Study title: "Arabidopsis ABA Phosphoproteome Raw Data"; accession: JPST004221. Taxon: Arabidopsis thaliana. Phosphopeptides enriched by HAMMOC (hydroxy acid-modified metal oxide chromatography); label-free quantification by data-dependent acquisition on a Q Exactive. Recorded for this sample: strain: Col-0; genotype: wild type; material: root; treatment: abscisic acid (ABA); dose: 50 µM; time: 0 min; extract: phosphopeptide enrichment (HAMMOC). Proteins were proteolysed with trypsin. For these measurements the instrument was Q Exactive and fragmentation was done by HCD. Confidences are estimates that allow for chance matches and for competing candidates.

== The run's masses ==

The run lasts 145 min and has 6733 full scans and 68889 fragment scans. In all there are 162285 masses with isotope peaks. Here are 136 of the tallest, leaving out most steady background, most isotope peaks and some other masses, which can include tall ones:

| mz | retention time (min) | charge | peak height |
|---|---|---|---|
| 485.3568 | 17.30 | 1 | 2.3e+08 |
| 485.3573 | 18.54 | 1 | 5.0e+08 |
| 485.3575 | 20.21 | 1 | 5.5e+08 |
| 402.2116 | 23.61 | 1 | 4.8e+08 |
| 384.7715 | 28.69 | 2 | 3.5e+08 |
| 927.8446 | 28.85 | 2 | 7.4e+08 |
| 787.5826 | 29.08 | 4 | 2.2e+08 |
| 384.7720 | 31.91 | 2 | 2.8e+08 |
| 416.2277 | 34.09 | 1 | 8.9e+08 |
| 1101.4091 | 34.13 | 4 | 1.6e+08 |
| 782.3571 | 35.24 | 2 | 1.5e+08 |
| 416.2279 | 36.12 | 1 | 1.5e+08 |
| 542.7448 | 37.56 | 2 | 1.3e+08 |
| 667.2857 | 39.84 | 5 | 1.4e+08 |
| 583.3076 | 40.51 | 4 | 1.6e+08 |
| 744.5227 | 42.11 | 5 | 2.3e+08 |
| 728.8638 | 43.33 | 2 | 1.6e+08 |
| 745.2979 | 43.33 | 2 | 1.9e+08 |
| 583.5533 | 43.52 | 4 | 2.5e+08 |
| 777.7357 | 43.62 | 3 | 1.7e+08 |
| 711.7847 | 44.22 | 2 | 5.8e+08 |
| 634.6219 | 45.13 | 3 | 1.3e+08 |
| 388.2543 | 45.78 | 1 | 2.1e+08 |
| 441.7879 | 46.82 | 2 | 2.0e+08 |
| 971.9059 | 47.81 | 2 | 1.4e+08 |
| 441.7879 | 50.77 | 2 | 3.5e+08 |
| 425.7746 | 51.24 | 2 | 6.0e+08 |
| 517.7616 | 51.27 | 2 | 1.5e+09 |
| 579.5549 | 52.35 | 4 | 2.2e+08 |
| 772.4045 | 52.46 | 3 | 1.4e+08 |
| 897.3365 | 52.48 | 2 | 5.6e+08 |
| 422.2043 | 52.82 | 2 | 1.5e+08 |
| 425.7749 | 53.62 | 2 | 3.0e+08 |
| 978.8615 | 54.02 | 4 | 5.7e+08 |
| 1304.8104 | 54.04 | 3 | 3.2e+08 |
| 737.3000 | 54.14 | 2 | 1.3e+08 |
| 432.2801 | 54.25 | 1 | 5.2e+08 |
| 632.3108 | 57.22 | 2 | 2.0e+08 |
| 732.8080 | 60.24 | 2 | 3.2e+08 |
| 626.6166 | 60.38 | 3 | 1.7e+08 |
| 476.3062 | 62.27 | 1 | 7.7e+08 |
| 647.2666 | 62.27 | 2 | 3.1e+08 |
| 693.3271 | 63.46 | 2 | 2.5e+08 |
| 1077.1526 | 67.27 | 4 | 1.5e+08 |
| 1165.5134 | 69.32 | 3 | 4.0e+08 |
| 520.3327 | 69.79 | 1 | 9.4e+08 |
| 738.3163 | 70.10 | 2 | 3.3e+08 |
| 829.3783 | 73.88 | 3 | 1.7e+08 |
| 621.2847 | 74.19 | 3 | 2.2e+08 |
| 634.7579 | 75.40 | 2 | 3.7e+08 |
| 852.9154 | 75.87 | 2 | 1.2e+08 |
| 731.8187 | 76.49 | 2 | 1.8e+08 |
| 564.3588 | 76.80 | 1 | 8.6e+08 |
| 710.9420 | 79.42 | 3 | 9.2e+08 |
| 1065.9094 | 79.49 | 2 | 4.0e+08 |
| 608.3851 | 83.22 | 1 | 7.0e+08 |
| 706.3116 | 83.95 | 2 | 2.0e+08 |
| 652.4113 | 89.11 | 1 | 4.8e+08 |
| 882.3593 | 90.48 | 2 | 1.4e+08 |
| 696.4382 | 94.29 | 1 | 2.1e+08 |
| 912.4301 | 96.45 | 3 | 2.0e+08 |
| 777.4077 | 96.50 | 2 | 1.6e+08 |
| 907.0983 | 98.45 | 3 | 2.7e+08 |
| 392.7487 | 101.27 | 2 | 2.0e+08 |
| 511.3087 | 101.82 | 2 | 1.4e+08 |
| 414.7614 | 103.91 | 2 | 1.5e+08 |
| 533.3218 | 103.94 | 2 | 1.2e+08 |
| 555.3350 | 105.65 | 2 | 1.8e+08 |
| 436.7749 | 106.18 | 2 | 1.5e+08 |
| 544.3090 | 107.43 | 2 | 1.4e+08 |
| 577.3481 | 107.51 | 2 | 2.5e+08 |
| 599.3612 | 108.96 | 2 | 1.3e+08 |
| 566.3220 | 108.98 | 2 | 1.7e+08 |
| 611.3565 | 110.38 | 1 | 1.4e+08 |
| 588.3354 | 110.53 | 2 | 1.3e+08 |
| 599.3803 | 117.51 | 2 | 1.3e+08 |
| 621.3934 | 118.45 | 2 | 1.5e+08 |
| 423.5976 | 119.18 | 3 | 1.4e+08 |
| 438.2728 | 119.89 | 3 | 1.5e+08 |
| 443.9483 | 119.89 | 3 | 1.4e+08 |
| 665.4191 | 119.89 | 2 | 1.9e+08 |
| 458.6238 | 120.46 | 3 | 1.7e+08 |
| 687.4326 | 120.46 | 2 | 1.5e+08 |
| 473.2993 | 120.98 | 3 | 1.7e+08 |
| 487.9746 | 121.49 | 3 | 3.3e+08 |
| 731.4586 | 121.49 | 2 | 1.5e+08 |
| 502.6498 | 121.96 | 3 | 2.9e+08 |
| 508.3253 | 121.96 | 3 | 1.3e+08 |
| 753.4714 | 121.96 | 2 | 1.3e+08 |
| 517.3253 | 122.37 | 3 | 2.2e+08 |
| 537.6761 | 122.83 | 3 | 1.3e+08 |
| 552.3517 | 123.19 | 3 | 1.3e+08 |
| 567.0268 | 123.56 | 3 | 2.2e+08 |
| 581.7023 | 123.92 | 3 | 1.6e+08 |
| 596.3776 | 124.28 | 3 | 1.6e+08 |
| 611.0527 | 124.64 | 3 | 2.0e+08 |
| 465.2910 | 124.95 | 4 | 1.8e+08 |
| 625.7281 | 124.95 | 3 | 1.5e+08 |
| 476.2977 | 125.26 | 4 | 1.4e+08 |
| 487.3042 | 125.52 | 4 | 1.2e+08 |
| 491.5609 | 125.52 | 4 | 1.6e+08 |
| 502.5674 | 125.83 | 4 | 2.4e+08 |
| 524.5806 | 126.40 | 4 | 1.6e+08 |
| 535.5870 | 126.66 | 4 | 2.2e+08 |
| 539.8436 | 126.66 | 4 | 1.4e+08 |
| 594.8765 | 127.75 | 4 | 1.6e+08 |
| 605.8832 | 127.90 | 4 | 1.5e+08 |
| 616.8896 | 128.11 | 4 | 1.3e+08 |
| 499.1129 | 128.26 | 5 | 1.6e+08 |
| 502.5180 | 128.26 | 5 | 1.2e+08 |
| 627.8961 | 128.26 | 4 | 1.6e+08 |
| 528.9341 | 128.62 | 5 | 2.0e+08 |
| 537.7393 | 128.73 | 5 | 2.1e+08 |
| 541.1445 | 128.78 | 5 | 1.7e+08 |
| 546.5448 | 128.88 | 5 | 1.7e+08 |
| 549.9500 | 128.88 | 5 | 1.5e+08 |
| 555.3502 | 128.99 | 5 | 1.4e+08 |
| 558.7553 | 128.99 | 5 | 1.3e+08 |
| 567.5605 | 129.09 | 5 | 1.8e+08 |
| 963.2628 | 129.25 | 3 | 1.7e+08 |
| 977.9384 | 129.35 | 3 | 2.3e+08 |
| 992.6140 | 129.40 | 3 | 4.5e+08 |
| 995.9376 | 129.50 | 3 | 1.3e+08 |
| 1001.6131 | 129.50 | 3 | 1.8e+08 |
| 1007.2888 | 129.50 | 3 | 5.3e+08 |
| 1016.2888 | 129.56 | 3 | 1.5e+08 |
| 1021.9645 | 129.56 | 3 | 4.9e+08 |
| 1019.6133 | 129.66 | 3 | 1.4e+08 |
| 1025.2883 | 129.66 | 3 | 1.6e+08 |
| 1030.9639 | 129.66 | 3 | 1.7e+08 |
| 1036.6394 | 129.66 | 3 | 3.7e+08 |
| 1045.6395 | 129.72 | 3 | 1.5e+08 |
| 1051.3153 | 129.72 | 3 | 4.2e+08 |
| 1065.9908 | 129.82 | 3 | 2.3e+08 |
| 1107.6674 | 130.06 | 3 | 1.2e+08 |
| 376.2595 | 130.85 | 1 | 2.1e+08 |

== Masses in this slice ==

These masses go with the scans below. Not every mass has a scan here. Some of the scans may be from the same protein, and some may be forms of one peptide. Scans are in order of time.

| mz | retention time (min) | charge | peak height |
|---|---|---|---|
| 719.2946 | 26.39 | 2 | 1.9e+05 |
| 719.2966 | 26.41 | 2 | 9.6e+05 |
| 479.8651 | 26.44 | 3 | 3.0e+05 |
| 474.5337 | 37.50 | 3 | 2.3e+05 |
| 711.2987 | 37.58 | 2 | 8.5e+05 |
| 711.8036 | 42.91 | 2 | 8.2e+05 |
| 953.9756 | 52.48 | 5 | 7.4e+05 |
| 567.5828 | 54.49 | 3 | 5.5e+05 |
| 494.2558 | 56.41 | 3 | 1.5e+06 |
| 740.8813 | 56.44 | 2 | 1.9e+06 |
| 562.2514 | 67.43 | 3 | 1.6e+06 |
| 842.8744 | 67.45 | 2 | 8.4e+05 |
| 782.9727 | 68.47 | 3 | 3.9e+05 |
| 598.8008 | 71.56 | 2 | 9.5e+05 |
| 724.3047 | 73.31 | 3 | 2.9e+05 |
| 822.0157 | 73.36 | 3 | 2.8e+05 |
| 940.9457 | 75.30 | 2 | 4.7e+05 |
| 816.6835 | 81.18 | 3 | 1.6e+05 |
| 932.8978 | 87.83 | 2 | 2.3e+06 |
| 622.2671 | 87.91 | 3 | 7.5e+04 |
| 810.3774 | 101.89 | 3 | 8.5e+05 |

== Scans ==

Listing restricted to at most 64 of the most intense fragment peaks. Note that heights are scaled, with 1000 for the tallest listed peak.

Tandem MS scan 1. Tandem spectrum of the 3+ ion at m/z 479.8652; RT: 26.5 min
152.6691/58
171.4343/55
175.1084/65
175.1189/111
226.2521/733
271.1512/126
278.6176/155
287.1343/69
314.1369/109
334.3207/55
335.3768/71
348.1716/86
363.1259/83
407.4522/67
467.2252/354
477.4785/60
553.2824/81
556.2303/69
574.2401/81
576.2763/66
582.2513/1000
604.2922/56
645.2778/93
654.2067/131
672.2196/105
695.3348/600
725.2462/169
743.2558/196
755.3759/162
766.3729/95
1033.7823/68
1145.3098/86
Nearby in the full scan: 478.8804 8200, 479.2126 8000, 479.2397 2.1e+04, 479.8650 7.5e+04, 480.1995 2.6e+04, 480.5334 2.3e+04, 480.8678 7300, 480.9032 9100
Matched peaks: {"175.1189": "y(1)", "467.2252": "y(3)", "582.2513": "y(4)", "695.3348": "y(5)", "348.1716": "y(5)²⁺", "766.3729": "y(6)", "271.1512": "b(2)", "672.2196": "b(5)", "743.2558": "b(6)", "287.1343": "y(2)-NH3", "574.2401": "b(5)-H3PO4", "654.2067": "b(5)-H2O", "645.2778": "b(6)-H3PO4", "725.2462": "b(6)-H2O", "363.1259": "b(6)-H2O²⁺"}
Proposed peptide: RNS(ph)M(ox)SAIDYER
ID confidence: 99%
Could also be: nothing close
From: Uncharacterized protein AT4g13630 (F18A5.20, Q9SVP9)

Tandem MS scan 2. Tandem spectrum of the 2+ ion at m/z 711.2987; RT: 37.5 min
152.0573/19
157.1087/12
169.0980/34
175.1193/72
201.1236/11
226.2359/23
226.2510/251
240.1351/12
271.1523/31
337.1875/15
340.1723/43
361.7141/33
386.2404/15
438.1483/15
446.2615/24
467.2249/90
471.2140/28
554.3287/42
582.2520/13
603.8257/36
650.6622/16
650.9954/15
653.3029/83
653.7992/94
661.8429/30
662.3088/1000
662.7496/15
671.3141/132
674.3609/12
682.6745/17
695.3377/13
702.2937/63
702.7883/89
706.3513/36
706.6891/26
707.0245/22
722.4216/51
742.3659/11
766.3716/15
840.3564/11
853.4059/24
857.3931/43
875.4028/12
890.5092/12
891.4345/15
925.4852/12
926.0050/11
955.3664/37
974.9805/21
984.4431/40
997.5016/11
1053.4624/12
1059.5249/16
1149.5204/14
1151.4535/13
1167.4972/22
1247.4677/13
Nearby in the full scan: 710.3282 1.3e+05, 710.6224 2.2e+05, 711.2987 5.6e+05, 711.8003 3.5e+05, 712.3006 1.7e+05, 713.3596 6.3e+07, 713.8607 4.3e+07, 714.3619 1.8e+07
Against scan 1, this peptide measures about 15.99 Da lighter. Recurring here: that scan's b(2), y(1), y(3), y(4), y(5) and y(6).
Matched peaks: {"175.1193": "y(1)", "467.2249": "y(3)", "582.2520": "y(4)", "695.3377": "y(5)", "766.3716": "y(6)", "853.4059": "y(7)", "984.4431": "y(8)", "1151.4535": "y(9)", "271.1523": "b(2)", "438.1483": "b(3)", "840.3564": "b(7)", "955.3664": "b(8)", "1247.4677": "b(10)", "157.1087": "y(1)-H2O", "1053.4624": "y(9)-H3PO4", "1167.4972": "y(10)-H3PO4", "340.1723": "b(3)-H3PO4", "471.2140": "b(4)-H3PO4", "742.3659": "b(7)-H3PO4", "857.3931": "b(8)-H3PO4", "1149.5204": "b(10)-H3PO4", "662.3088": "precursor-H3PO4²⁺", "702.2937": "precursor-H2O²⁺", "702.7883": "precursor-NH3²⁺"}
Proposed peptide: RNS(ph)MSAIDYER
ID confidence: 99%
Could also be: nothing close
From: Uncharacterized protein AT4g13630 (F18A5.20, Q9SVP9)

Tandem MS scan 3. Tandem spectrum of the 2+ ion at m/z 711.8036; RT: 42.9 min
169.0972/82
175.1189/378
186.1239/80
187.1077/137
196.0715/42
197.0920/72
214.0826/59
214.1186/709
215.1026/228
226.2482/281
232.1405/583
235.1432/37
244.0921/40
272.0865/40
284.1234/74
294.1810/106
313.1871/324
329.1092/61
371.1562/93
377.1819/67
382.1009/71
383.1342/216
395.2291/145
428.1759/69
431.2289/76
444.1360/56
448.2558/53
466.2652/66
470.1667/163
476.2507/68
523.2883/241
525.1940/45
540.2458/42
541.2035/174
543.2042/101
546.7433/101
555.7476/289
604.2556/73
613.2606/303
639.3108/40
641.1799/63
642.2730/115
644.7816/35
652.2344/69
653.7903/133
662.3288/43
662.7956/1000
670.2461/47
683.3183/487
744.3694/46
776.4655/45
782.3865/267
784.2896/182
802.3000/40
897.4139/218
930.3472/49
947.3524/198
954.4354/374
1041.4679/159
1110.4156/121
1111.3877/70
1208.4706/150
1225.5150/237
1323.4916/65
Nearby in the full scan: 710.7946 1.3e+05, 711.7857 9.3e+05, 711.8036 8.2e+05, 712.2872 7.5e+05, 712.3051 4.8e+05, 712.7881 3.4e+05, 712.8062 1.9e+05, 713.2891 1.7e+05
Matched peaks: {"175.1189": "y(1)", "232.1405": "y(2)", "383.1342": "y(3)", "470.1667": "y(4)", "541.2035": "y(5)", "670.2461": "y(6)", "784.2896": "y(7)", "947.3524": "y(8)", "1110.4156": "y(9)", "214.1186": "b(2)", "313.1871": "b(3)", "476.2507": "b(4)", "639.3108": "b(5)", "652.2344": "y(6)-H2O", "197.0920": "b(2)-NH3", "186.1239": "a(2)", "448.2558": "a(4)", "377.1819": "internal NVY", "540.2458": "internal NVYY"}
Proposed peptide: VNVYYNEASC(triox)GR
ID confidence: 90%
Could also be: nothing close
From: Tubulin beta-8 chain (TUBB8, P29516) (or a close relative)

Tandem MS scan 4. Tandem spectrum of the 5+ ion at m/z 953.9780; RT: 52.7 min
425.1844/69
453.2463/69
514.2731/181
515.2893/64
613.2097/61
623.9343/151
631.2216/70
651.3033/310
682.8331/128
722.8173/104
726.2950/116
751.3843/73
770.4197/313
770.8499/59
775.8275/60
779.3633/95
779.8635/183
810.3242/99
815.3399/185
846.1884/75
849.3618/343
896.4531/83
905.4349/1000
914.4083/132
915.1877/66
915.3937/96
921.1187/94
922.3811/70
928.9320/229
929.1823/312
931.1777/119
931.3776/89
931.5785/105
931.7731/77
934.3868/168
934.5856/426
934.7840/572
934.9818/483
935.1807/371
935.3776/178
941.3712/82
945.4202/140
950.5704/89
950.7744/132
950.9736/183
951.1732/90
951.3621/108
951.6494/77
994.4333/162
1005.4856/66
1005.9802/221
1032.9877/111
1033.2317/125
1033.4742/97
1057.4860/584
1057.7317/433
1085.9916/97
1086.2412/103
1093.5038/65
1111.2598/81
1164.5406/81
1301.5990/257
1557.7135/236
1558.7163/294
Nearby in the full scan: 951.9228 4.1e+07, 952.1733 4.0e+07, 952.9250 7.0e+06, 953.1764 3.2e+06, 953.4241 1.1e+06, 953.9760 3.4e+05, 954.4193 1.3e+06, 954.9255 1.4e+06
Matched peaks: no ion series assigned
Proposed peptide: not identified

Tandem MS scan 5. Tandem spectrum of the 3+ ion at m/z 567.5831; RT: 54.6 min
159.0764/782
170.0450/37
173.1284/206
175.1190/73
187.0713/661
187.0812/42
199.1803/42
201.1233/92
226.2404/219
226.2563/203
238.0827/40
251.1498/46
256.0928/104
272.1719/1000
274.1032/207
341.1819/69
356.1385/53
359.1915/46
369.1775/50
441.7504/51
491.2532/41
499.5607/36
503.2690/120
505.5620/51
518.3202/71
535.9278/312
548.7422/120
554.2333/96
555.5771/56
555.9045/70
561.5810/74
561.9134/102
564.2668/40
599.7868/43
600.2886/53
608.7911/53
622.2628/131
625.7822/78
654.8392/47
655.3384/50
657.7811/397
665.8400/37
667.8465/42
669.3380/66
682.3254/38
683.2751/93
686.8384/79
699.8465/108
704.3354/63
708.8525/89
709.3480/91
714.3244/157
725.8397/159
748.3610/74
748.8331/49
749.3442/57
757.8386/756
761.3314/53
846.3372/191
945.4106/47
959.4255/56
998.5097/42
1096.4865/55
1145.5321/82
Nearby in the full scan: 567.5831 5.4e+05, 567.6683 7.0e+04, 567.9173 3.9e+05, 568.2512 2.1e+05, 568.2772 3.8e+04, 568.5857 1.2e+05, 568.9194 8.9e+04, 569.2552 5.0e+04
Matched peaks: {"175.1190": "y(1)", "272.1719": "y(2)", "554.2333": "y(4)", "683.2751": "y(5)", "846.3372": "y(6)", "959.4255": "y(7)", "1096.4865": "y(8)", "548.7422": "y(8)²⁺", "622.2628": "y(9)²⁺", "657.7811": "y(10)²⁺", "714.3244": "y(11)²⁺", "757.8386": "y(12)²⁺", "505.5620": "y(12)³⁺", "187.0713": "b(2)", "274.1032": "b(3)", "748.3610": "y(6)-H3PO4", "998.5097": "y(8)-H3PO4", "1145.5321": "y(9)-H3PO4", "608.7911": "y(10)-H3PO4²⁺", "625.7822": "y(10)-CH4SO²⁺", "682.3254": "y(11)-CH4SO²⁺", "708.8525": "y(12)-H3PO4²⁺", "725.8397": "y(12)-CH4SO²⁺", "748.8331": "y(12)-H2O²⁺", "256.0928": "b(3)-H2O", "369.1775": "b(4)-H2O", "159.0764": "a(2)", "561.5810": "precursor-H2O³⁺", "561.9134": "precursor-NH3³⁺", "173.1284": "internal SL-CO", "201.1233": "internal SL", "251.1498": "internal HL", "356.1385": "internal AM(ox)H", "709.3480": "y(12)-H3PO4²⁺ 13C"}
Proposed peptide: GESLAM(ox)HLYETT(ph)PR
ID confidence: 55%
Could also be: GESLAM(ox)HLYET(ph)TPR, 45%
From: Probable inactive receptor kinase At5g10020 (At5g10020, Q0WR59)

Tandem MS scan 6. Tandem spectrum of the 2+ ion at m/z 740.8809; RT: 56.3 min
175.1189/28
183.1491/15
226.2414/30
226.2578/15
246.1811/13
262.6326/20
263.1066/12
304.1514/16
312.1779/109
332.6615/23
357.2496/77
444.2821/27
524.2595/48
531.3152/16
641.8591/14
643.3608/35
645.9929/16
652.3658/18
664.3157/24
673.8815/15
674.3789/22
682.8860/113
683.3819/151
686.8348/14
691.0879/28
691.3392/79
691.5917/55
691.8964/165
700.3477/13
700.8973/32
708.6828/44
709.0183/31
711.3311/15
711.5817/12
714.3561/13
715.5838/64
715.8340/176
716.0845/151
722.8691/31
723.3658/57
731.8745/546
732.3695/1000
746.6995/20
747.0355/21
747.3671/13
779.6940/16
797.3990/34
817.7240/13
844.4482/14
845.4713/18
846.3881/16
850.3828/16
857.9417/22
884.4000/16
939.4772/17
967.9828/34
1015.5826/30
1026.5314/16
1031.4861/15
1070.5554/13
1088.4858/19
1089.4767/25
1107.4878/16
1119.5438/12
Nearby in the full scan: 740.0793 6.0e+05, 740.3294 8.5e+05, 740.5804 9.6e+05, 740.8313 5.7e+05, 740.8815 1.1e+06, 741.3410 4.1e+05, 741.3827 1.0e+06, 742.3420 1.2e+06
Matched peaks: {"357.2496": "y(3)", "444.2821": "y(4)", "531.3152": "y(5)", "845.4713": "y(8)", "1015.5826": "y(10)", "1026.5314": "b(10)-H3PO4", "1107.4878": "b(10)-NH3", "691.8964": "precursor-H3PO4²⁺", "731.8745": "precursor-H2O²⁺", "732.3695": "precursor-NH3²⁺"}
Proposed peptide: QRT(ph)GLSNLSSPLK
ID confidence: 85%
Could also be: nothing close
From: Probable serine/threonine protein phosphatase 2A regulatory subunit B''delta (B''DELTA, Q9SLI8)

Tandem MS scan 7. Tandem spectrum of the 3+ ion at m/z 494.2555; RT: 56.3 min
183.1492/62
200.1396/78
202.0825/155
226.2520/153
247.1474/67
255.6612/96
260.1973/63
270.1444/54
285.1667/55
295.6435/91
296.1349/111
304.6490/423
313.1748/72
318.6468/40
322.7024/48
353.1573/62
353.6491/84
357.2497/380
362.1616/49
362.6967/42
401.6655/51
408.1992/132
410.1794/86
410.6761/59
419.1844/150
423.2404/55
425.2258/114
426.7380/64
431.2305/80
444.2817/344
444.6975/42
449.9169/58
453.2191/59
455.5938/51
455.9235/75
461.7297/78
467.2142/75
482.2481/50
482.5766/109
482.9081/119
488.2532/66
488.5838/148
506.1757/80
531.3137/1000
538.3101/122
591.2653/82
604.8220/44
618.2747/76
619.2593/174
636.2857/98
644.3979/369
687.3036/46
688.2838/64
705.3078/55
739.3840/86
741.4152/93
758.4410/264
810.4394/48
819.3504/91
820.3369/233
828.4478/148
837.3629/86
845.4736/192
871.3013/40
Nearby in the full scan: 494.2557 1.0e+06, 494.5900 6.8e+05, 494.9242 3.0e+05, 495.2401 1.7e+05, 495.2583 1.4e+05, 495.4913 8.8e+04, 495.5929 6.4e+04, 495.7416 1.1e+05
Same neutral mass as scan 6, in a different charge state and at about the same time. Shared peaks include that scan's y(3), y(4), y(5) and y(8).
Matched peaks: {"260.1973": "y(2)", "357.2497": "y(3)", "444.2817": "y(4)", "531.3137": "y(5)", "644.3979": "y(6)", "322.7024": "y(6)²⁺", "758.4410": "y(7)", "845.4736": "y(8)", "423.2404": "y(8)²⁺", "285.1667": "b(2)", "636.2857": "b(5)", "318.6468": "b(5)²⁺", "362.1616": "b(6)²⁺", "837.3629": "b(7)", "419.1844": "b(7)²⁺", "741.4152": "y(7)-NH3", "828.4478": "y(8)-NH3", "425.2258": "b(4)-H3PO4", "506.1757": "b(4)-NH3", "538.3101": "b(5)-H3PO4", "618.2747": "b(5)-H2O", "619.2593": "b(5)-NH3", "705.3078": "b(6)-H2O", "313.1748": "b(6)-H3PO4²⁺", "353.1573": "b(6)-H2O²⁺", "353.6491": "b(6)-NH3²⁺", "739.3840": "b(7)-H3PO4", "819.3504": "b(7)-H2O", "820.3369": "b(7)-NH3", "410.1794": "b(7)-H2O²⁺", "426.7380": "b(8)-H3PO4²⁺", "467.2142": "b(8)-NH3²⁺", "488.2532": "precursor-H2O³⁺", "488.5838": "precursor-NH3³⁺", "202.0825": "internal SN"}
Proposed peptide: QRT(ph)GLSNLSSPLK
ID confidence: 99%
Could also be: nothing close
From: Probable serine/threonine protein phosphatase 2A regulatory subunit B''delta (B''DELTA, Q9SLI8)

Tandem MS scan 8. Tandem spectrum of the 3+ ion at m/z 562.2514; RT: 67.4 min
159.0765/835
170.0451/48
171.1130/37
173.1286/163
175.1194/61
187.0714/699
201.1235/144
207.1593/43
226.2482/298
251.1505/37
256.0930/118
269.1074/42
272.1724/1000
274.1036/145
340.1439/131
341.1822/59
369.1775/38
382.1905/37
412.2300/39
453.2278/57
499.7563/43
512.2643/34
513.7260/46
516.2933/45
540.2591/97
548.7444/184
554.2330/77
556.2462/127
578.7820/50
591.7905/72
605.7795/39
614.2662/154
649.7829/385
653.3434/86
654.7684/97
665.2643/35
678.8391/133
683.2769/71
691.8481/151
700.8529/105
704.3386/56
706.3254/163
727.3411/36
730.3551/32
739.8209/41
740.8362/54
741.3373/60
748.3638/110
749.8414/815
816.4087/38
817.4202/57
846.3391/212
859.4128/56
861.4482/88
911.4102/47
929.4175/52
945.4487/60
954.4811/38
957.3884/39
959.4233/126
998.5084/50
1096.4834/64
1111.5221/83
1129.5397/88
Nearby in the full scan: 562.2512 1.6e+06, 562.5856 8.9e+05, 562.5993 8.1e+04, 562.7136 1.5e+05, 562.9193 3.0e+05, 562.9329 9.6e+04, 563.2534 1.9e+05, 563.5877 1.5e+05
Matched peaks: {"175.1194": "y(1)", "272.1724": "y(2)", "554.2330": "y(4)", "683.2769": "y(5)", "846.3391": "y(6)", "959.4233": "y(7)", "1096.4834": "y(8)", "548.7444": "y(8)²⁺", "614.2662": "y(9)²⁺", "649.7829": "y(10)²⁺", "706.3254": "y(11)²⁺", "749.8414": "y(12)²⁺", "187.0714": "b(2)", "274.1036": "b(3)", "269.1074": "y(4)-NH3²⁺", "665.2643": "y(5)-H2O", "748.3638": "y(6)-H3PO4", "861.4482": "y(7)-H3PO4", "998.5084": "y(8)-H3PO4", "499.7563": "y(8)-H3PO4²⁺", "1129.5397": "y(9)-H3PO4", "700.8529": "y(12)-H3PO4²⁺", "740.8362": "y(12)-H2O²⁺", "256.0930": "b(3)-H2O", "369.1775": "b(4)-H2O", "159.0765": "a(2)", "556.2462": "precursor-H2O³⁺", "173.1286": "internal SL-CO", "201.1235": "internal SL", "251.1505": "internal HL", "340.1439": "internal AMH", "382.1905": "internal MHL", "453.2278": "internal LAMH", "741.3373": "y(12)-H2O²⁺ 13C"}
Proposed peptide: GESLAMHLYETT(ph)PR
ID confidence: 70%
Could also be: GESLAMHLYET(ph)TPR, 30%
From: Probable inactive receptor kinase At5g10020 (At5g10020, Q0WR59)

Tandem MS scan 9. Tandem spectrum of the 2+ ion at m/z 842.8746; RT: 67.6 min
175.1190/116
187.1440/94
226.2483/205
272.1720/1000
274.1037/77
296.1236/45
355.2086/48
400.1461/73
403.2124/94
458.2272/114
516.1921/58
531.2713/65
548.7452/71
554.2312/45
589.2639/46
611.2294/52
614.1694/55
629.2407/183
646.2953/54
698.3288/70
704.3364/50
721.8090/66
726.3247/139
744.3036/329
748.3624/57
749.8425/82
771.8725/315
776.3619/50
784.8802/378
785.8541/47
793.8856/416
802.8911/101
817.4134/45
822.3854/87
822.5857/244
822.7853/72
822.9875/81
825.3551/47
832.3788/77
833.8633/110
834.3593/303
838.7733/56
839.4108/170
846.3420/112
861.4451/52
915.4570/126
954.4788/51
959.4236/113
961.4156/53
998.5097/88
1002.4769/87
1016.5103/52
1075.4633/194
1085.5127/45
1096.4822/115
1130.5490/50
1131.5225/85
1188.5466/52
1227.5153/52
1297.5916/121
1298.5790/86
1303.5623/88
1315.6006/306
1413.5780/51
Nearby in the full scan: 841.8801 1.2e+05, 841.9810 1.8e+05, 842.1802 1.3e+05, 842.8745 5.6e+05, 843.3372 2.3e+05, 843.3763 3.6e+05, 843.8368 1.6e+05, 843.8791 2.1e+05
Matched peaks: {"175.1190": "y(1)", "272.1720": "y(2)", "554.2312": "y(4)", "846.3420": "y(6)", "959.4236": "y(7)", "1096.4822": "y(8)", "548.7452": "y(8)²⁺", "1227.5153": "y(9)", "749.8425": "y(12)²⁺", "274.1037": "b(3)", "458.2272": "b(5)", "589.2639": "b(6)", "726.3247": "b(7)", "839.4108": "b(8)", "1002.4769": "b(9)", "1131.5225": "b(10)", "1413.5780": "b(12)", "355.2086": "y(3)-H3PO4", "748.3624": "y(6)-H3PO4", "861.4451": "y(7)-H3PO4", "998.5097": "y(8)-H3PO4", "1315.6006": "b(12)-H3PO4", "698.3288": "a(7)", "793.8856": "precursor-H3PO4²⁺", "833.8633": "precursor-H2O²⁺", "834.3593": "precursor-NH3²⁺"}
Proposed peptide: GESLAMHLYETT(ph)PR
ID confidence: 95%
Could also be: nothing close
From: Probable inactive receptor kinase At5g10020 (At5g10020, Q0WR59)

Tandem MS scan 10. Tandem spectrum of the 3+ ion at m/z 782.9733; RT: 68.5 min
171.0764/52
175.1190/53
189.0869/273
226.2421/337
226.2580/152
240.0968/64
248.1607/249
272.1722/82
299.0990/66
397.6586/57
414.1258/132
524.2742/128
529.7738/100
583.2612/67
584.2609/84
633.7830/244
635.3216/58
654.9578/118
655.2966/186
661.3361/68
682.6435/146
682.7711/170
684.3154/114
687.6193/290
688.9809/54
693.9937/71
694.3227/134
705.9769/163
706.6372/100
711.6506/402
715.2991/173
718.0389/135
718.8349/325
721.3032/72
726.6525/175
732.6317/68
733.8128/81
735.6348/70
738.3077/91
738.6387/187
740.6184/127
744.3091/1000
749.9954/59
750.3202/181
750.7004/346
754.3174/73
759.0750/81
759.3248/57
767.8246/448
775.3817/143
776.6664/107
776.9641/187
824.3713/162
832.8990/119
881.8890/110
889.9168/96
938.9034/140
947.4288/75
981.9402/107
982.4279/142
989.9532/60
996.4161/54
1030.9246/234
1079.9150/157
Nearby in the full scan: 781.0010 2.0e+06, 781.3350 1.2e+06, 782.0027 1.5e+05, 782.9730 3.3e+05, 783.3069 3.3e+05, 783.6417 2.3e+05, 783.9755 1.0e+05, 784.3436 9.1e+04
Matched peaks: {"248.1607": "y(2)", "524.2742": "y(4)", "682.7711": "y(11)²⁺", "767.8246": "y(13)²⁺", "824.3713": "y(14)²⁺", "881.8890": "y(15)²⁺", "938.9034": "y(16)²⁺", "996.4161": "y(17)²⁺", "1079.9150": "y(18)²⁺", "189.0869": "b(2)", "583.2612": "y(10)-H3PO4²⁺", "633.7830": "y(11)-H3PO4²⁺", "718.8349": "y(13)-H3PO4²⁺", "775.3817": "y(14)-H3PO4²⁺", "832.8990": "y(15)-H3PO4²⁺", "889.9168": "y(16)-H3PO4²⁺", "947.4288": "y(17)-H3PO4²⁺", "1030.9246": "y(18)-H3PO4²⁺", "171.0764": "b(2)-H2O", "750.3202": "precursor-H3PO4³⁺", "776.9641": "precursor-H2O³⁺"}
Proposed peptide: STS(ph)DNDLGITGS(ph)REDDFETK
ID confidence: 85%
Could also be: STS(ph)DNDLGIT(ph)GSREDDFETK, 5%
From: Homeobox-leucine zipper protein PROTODERMAL FACTOR 2 (PDF2, Q93V99)

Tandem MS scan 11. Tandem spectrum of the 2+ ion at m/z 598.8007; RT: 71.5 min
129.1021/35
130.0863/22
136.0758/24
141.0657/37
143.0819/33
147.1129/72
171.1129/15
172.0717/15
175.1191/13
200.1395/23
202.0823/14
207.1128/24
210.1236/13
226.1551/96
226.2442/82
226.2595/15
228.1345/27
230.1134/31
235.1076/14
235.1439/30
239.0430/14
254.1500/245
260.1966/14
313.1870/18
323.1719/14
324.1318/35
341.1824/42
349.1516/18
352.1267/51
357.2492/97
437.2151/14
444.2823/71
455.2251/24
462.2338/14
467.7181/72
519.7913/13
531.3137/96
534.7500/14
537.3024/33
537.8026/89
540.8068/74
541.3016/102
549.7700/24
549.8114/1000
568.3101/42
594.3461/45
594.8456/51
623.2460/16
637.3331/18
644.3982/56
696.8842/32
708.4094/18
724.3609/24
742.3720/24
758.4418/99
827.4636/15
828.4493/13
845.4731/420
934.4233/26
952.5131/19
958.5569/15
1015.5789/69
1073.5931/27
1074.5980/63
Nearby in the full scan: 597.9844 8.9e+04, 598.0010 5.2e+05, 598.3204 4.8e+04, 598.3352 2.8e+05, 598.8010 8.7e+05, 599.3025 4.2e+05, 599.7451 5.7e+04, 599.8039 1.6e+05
Relative to scan 7, the neutral mass is about 284.16 Da lighter. Recurring here: that scan's y(2), y(3), y(4), y(5), y(6), y(7) and y(8). Shifted by that mass: scan 7's b(5) to 352.1267 (b(3) here).
Matched peaks: {"147.1129": "y(1)", "260.1966": "y(2)", "357.2492": "y(3)", "444.2823": "y(4)", "531.3137": "y(5)", "644.3982": "y(6)", "758.4418": "y(7)", "845.4731": "y(8)", "958.5569": "y(9)", "1015.5789": "y(10)", "239.0430": "b(2)", "352.1267": "b(3)", "129.1021": "y(1)-H2O", "130.0863": "y(1)-NH3", "827.4636": "y(8)-H2O", "828.4493": "y(8)-NH3", "141.0657": "b(2)-H3PO4", "254.1500": "b(3)-H3PO4", "341.1824": "b(4)-H3PO4", "455.2251": "b(5)-H3PO4", "568.3101": "b(6)-H3PO4", "742.3720": "b(8)-H3PO4", "952.5131": "b(10)-H3PO4", "324.1318": "a(3)", "549.8114": "precursor-H3PO4²⁺", "171.1129": "internal GL", "200.1395": "internal NL-CO", "202.0823": "internal SN", "228.1345": "internal NL"}
Proposed peptide: T(ph)GLSNLSSPLK
ID confidence: 99%
Could also be: nothing close
From: Probable serine/threonine protein phosphatase 2A regulatory subunit B''delta (B''DELTA, Q9SLI8)

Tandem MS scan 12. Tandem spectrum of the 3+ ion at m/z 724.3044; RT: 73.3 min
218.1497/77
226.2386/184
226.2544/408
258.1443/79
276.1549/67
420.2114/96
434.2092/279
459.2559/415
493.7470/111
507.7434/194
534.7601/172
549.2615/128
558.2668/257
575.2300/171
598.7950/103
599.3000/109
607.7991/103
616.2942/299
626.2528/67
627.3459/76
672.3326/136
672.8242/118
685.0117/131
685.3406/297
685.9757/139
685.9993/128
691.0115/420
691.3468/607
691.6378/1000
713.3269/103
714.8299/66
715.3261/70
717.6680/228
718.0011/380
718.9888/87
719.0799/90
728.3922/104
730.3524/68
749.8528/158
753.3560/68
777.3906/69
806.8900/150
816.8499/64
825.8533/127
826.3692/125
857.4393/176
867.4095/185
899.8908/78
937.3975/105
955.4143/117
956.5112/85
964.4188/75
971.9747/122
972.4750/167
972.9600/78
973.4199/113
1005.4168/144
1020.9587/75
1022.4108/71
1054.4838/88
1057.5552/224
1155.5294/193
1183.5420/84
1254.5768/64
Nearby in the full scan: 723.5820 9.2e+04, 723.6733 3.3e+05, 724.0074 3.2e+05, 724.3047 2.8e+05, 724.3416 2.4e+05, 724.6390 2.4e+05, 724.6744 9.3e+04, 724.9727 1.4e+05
Matched peaks: {"276.1549": "y(2)", "616.2942": "y(5)", "753.3560": "y(6)", "575.2300": "b(5)", "1005.4168": "b(9)", "258.1443": "y(2)-H2O", "534.7601": "y(9)-H3PO4²⁺", "1183.5420": "y(10)-H3PO4", "1254.5768": "y(11)-H3PO4", "749.8528": "y(13)-H3PO4²⁺", "691.6378": "precursor-H3PO4³⁺"}
Proposed peptide: KTDDDPFADVS(ph)FHPNEEK
ID confidence: 90%
Could also be: nothing close
From: Protein MODIFIED TRANSPORT TO THE VACUOLE 1 (MTV1, Q9C5H4)

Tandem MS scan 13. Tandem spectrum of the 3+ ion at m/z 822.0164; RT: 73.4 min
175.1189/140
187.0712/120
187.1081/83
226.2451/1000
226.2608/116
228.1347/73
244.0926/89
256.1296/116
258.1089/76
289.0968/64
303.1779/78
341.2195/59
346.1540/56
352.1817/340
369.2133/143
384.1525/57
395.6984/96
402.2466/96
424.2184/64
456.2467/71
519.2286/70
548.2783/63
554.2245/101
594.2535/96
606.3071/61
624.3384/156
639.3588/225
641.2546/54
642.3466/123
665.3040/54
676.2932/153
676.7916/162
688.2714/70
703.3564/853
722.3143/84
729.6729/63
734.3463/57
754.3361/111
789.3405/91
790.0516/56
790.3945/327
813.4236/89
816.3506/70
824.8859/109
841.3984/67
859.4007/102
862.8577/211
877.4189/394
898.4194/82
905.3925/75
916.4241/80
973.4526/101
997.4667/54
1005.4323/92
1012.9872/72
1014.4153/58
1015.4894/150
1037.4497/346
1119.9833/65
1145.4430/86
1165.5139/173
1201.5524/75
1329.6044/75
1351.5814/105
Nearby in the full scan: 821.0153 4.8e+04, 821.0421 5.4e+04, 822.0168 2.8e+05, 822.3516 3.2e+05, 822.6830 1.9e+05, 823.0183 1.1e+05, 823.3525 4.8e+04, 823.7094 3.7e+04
Matched peaks: {"175.1189": "y(1)", "303.1779": "y(2)", "402.2466": "y(3)", "606.3071": "y(5)", "703.3564": "y(6)", "352.1817": "y(6)²⁺", "790.3945": "y(7)", "395.6984": "y(7)²⁺", "877.4189": "y(8)", "1037.4497": "y(9)", "519.2286": "y(9)²⁺", "1165.5139": "y(11)", "1351.5814": "y(13)", "676.2932": "y(13)²⁺", "754.3361": "y(15)²⁺", "862.8577": "y(17)²⁺", "187.1081": "b(2)", "554.2245": "b(5)", "641.2546": "b(6)", "639.3588": "y(6)-CH4SO", "813.4236": "y(8)-CH4SO", "973.4526": "y(9)-CH4SO", "256.1296": "b(3)-H3PO4", "369.2133": "b(4)-H3PO4", "456.2467": "b(5)-H3PO4", "642.3466": "b(7)-H3PO4", "722.3143": "b(7)-H2O", "859.4007": "b(9)-H3PO4", "916.4241": "b(10)-H3PO4", "1015.4894": "b(11)-H3PO4", "1201.5524": "b(13)-H3PO4", "1329.6044": "b(15)-H3PO4", "816.3506": "precursor-NH3³⁺", "187.0712": "internal GE", "228.1347": "internal VQ", "244.0926": "internal GEG", "258.1089": "internal EGA", "289.0968": "internal GAC(cam)", "676.7916": "y(13)²⁺ 13C"}
Proposed peptide: SVS(ph)LSSVGC(cam)GVGEGAC(cam)SSPGM(ox)VQR
ID confidence: 75%
Could also be: SVSLS(ph)SVGC(cam)GVGEGAC(cam)SSPGM(ox)VQR, 15%
From: Uncharacterized protein AT4g13630 (F18A5.20, Q9SVP9)

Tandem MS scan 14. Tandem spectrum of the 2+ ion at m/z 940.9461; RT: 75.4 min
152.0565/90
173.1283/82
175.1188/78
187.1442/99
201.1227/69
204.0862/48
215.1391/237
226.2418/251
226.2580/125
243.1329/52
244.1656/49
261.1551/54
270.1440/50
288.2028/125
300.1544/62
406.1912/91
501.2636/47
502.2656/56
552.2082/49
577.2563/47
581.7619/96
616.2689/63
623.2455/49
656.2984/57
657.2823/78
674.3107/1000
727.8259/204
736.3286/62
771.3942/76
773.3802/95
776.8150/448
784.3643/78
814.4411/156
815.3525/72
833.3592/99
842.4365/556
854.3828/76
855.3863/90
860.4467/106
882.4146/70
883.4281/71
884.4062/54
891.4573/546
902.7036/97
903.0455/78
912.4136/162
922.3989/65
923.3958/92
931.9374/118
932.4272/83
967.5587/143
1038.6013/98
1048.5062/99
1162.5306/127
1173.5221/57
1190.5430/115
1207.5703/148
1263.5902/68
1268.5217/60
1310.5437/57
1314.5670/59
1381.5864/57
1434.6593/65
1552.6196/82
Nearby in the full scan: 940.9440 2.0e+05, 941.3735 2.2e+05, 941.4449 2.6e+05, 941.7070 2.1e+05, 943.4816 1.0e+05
Matched peaks: {"261.1551": "y(2)", "577.2563": "y(5)", "674.3107": "y(6)", "773.3802": "y(7)", "1048.5062": "y(9)", "1162.5306": "y(10)", "1263.5902": "y(11)", "1434.6593": "y(13)", "884.4062": "y(16)²⁺", "243.1329": "b(2)", "300.1544": "b(3)", "1207.5703": "b(11)", "656.2984": "y(6)-H2O", "657.2823": "y(6)-NH3", "883.4281": "y(8)-H2O", "1190.5430": "b(11)-NH3", "215.1391": "a(2)", "931.9374": "precursor-H2O²⁺", "932.4272": "precursor-NH3²⁺"}
Proposed peptide: IEGFGNTNFQVPSNDNK
ID confidence: 99%
Could also be: nothing close
From: Protein MODIFIED TRANSPORT TO THE VACUOLE 1 (MTV1, Q9C5H4)

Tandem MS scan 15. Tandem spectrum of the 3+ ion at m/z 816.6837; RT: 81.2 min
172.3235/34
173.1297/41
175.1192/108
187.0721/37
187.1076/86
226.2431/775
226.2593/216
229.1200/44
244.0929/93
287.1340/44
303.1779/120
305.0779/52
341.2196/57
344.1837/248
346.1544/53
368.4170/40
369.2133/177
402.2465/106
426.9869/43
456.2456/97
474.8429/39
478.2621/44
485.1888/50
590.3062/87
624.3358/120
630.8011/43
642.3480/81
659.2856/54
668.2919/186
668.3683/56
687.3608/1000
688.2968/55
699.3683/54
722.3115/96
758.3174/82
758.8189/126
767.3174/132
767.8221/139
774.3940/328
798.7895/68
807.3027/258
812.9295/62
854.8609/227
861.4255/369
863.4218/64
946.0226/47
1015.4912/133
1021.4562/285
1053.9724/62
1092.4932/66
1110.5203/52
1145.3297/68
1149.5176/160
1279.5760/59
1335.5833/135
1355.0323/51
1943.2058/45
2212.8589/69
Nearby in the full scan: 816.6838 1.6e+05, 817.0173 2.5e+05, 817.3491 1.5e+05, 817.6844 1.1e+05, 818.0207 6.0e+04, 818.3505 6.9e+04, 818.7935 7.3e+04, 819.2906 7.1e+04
Matched peaks: {"175.1192": "y(1)", "303.1779": "y(2)", "402.2465": "y(3)", "590.3062": "y(5)", "687.3608": "y(6)", "344.1837": "y(6)²⁺", "774.3940": "y(7)", "861.4255": "y(8)", "1021.4562": "y(9)", "1092.4932": "y(10)", "1149.5176": "y(11)", "1335.5833": "y(13)", "668.2919": "y(13)²⁺", "854.8609": "y(17)²⁺", "187.1076": "b(2)", "659.2856": "y(13)-H2O²⁺", "369.2133": "b(4)-H3PO4", "456.2456": "b(5)-H3PO4", "642.3480": "b(7)-H3PO4", "722.3115": "b(7)-H2O", "699.3683": "b(8)-H3PO4", "1015.4912": "b(11)-H3PO4", "187.0721": "internal GE", "244.0929": "internal GEG"}
Proposed peptide: SVS(ph)LSSVGC(cam)GVGEGAC(cam)SSPGMVQR
ID confidence: 50%
Could also be: SVSLS(ph)SVGC(cam)GVGEGAC(cam)SSPGMVQR, 35%; SVSLSS(ph)VGC(cam)GVGEGAC(cam)SSPGMVQR, 5%
From: Uncharacterized protein AT4g13630 (F18A5.20, Q9SVP9)

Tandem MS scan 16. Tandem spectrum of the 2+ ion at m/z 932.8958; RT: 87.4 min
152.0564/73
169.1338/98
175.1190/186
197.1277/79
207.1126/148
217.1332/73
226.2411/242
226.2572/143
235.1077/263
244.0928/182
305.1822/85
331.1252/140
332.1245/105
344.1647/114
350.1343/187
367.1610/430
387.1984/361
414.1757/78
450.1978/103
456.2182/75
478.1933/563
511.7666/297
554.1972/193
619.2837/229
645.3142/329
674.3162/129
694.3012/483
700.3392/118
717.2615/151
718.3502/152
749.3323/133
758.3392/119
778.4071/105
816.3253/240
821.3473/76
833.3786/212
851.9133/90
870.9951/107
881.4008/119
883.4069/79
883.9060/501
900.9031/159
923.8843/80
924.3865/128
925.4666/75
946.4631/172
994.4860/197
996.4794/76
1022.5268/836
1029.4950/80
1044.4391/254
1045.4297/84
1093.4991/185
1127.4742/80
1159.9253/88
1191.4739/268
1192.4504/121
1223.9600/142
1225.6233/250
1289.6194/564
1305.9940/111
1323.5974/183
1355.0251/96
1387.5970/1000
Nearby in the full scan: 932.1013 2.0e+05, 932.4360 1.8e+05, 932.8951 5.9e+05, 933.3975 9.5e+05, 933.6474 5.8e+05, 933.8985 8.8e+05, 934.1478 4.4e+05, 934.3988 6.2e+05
Matched peaks: {"175.1190": "y(1)", "387.1984": "y(3)", "554.1972": "y(4)", "717.2615": "y(5)", "816.3253": "y(6)", "1044.4391": "y(8)", "1191.4739": "y(9)", "1387.5970": "y(11)", "694.3012": "y(11)²⁺", "235.1077": "b(2)", "350.1343": "b(3)", "478.1933": "b(4)", "674.3162": "b(6)", "821.3473": "b(7)", "456.2182": "y(4)-H3PO4", "619.2837": "y(5)-H3PO4", "718.3502": "y(6)-H3PO4", "833.3786": "y(7)-H3PO4", "946.4631": "y(8)-H3PO4", "1093.4991": "y(9)-H3PO4", "1127.4742": "y(9)-CH4SO", "1289.6194": "y(11)-H3PO4", "1323.5974": "y(11)-CH4SO", "645.3142": "y(11)-H3PO4²⁺", "749.3323": "y(12)-H2O²⁺", "332.1245": "b(3)-H2O", "207.1126": "a(2)", "450.1978": "a(4)", "883.9060": "precursor-H3PO4²⁺", "923.8843": "precursor-H2O²⁺", "924.3865": "precursor-NH3²⁺", "169.1338": "internal PV-CO", "197.1277": "internal PV", "244.0928": "internal DQ", "331.1252": "internal SDQ", "344.1647": "internal PVM(ox)"}
Proposed peptide: FSDQPVM(ox)LDVYS(ph)PDR
ID confidence: 99%
Could also be: nothing close
From: Probable inactive receptor kinase At5g10020 (At5g10020, Q0WR59)

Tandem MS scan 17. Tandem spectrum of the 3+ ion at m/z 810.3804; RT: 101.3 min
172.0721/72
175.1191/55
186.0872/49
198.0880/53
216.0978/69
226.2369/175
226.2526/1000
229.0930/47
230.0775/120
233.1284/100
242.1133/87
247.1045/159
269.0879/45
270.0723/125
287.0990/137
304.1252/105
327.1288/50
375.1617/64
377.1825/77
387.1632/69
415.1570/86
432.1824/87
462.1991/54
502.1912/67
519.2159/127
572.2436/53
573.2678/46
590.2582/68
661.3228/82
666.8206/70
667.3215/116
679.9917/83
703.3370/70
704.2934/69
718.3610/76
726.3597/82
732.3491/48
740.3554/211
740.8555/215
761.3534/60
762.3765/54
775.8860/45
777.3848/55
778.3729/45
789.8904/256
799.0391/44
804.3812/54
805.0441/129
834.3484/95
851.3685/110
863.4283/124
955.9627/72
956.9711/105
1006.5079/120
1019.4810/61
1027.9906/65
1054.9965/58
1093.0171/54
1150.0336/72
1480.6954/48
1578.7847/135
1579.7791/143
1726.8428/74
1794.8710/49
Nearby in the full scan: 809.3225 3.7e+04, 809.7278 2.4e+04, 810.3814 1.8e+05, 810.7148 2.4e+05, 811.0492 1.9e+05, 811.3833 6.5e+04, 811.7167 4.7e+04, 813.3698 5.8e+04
Matched peaks: {"247.1045": "y(2)", "304.1252": "y(3)", "375.1617": "y(4)", "432.1824": "y(5)", "519.2159": "y(6)", "704.2934": "y(8)", "851.3685": "y(9)", "242.1133": "b(3)", "462.1991": "b(5)", "590.2582": "b(6)", "703.3370": "b(7)", "1006.5079": "b(9)", "666.8206": "b(12)²⁺", "740.3554": "b(13)²⁺", "1578.7847": "b(14)", "789.8904": "b(14)²⁺", "863.4283": "b(15)²⁺", "955.9627": "b(17)²⁺", "1027.9906": "b(19)²⁺", "229.0930": "y(2)-H2O", "230.0775": "y(2)-NH3", "287.0990": "y(3)-NH3", "415.1570": "y(5)-NH3", "502.1912": "y(6)-NH3", "834.3484": "y(9)-NH3", "387.1632": "b(4)-H2O", "572.2436": "b(6)-H2O", "1019.4810": "b(19)-NH3²⁺", "1054.9965": "b(20)-NH3²⁺", "804.3812": "precursor-H2O³⁺", "172.0721": "internal GN", "186.0872": "internal GQ", "198.0880": "internal QS-H2O", "216.0978": "internal QS", "327.1288": "internal PDN", "573.2678": "internal PDNFV", "740.8555": "b(13)²⁺ 13C", "1579.7791": "b(14) 13C"}
Proposed peptide: SGPYGQIFRPDNFVFGQSGAGNN
ID confidence: 99%
Could also be: nothing close
From: Tubulin beta-8 chain (TUBB8, P29516) (or a close relative)

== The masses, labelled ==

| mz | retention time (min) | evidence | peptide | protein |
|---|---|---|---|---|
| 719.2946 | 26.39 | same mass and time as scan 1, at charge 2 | RNS(ph)M(ox)SAIDYER | F18A5.20 |
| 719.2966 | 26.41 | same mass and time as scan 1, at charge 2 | RNS(ph)M(ox)SAIDYER | F18A5.20 |
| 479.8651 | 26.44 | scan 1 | RNS(ph)M(ox)SAIDYER | F18A5.20 |
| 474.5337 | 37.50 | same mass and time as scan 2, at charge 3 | RNS(ph)MSAIDYER | F18A5.20 |
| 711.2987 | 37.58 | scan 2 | RNS(ph)MSAIDYER | F18A5.20 |
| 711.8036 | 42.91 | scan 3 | VNVYYNEASC(triox)GR | TUBB8 (or a close relative) |
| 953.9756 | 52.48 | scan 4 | unknown | - |
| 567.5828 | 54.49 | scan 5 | GESLAM(ox)HLYETT(ph)PR (site uncertain) | At5g10020 |
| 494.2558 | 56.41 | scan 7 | QRT(ph)GLSNLSSPLK | B''DELTA |
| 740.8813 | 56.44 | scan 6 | QRT(ph)GLSNLSSPLK | B''DELTA |
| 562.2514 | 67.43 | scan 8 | GESLAMHLYETT(ph)PR (site uncertain) | At5g10020 |
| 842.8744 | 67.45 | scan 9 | GESLAMHLYETT(ph)PR | At5g10020 |
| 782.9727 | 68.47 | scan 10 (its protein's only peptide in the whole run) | STS(ph)DNDLGITGS(ph)REDDFETK (site uncertain) | PDF2 (rests on one peptide) |
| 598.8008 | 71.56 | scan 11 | T(ph)GLSNLSSPLK | B''DELTA |
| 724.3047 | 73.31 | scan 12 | KTDDDPFADVS(ph)FHPNEEK | MTV1 |
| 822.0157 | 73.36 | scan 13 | SVS(ph)LSSVGC(cam)GVGEGAC(cam)SSPGM(ox)VQR (site uncertain) | F18A5.20 |
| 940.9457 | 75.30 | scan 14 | IEGFGNTNFQVPSNDNK | MTV1 |
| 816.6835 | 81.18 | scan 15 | SVS(ph)LSSVGC(cam)GVGEGAC(cam)SSPGMVQR (site uncertain) | F18A5.20 |
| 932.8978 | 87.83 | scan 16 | FSDQPVM(ox)LDVYS(ph)PDR | At5g10020 |
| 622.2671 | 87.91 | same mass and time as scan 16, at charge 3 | FSDQPVM(ox)LDVYS(ph)PDR | At5g10020 |
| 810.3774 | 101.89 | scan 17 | SGPYGQIFRPDNFVFGQSGAGNN | TUBB8 (or a close relative) |

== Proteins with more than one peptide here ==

- Scans 1, 2, 13 and 15: 2 peptides of Uncharacterized protein AT4g13630 (F18A5.20, Q9SVP9). These scans cover residues 209-232 and 494-504 of its 581 residues.
- Scans 3 and 17: 2 peptides of Tubulin beta-8 chain (TUBB8, P29516). These scans cover residues 47-58 and 78-100 of its 449 residues. Each could also come from a close relative.
- Scans 5, 8, 9 and 16: 2 peptides of Probable inactive receptor kinase At5g10020 (At5g10020, Q0WR59). These scans cover residues 733-747 and 848-861 of its 1048 residues.
- Scans 6, 7 and 11: 2 peptides of Probable serine/threonine protein phosphatase 2A regulatory subunit B''delta (B''DELTA, Q9SLI8). These scans cover residues 103-115 of its 535 residues.
- Scans 12 and 14: 2 peptides of Protein MODIFIED TRANSPORT TO THE VACUOLE 1 (MTV1, Q9C5H4). These scans cover residues 148-164 and 447-464 of its 690 residues.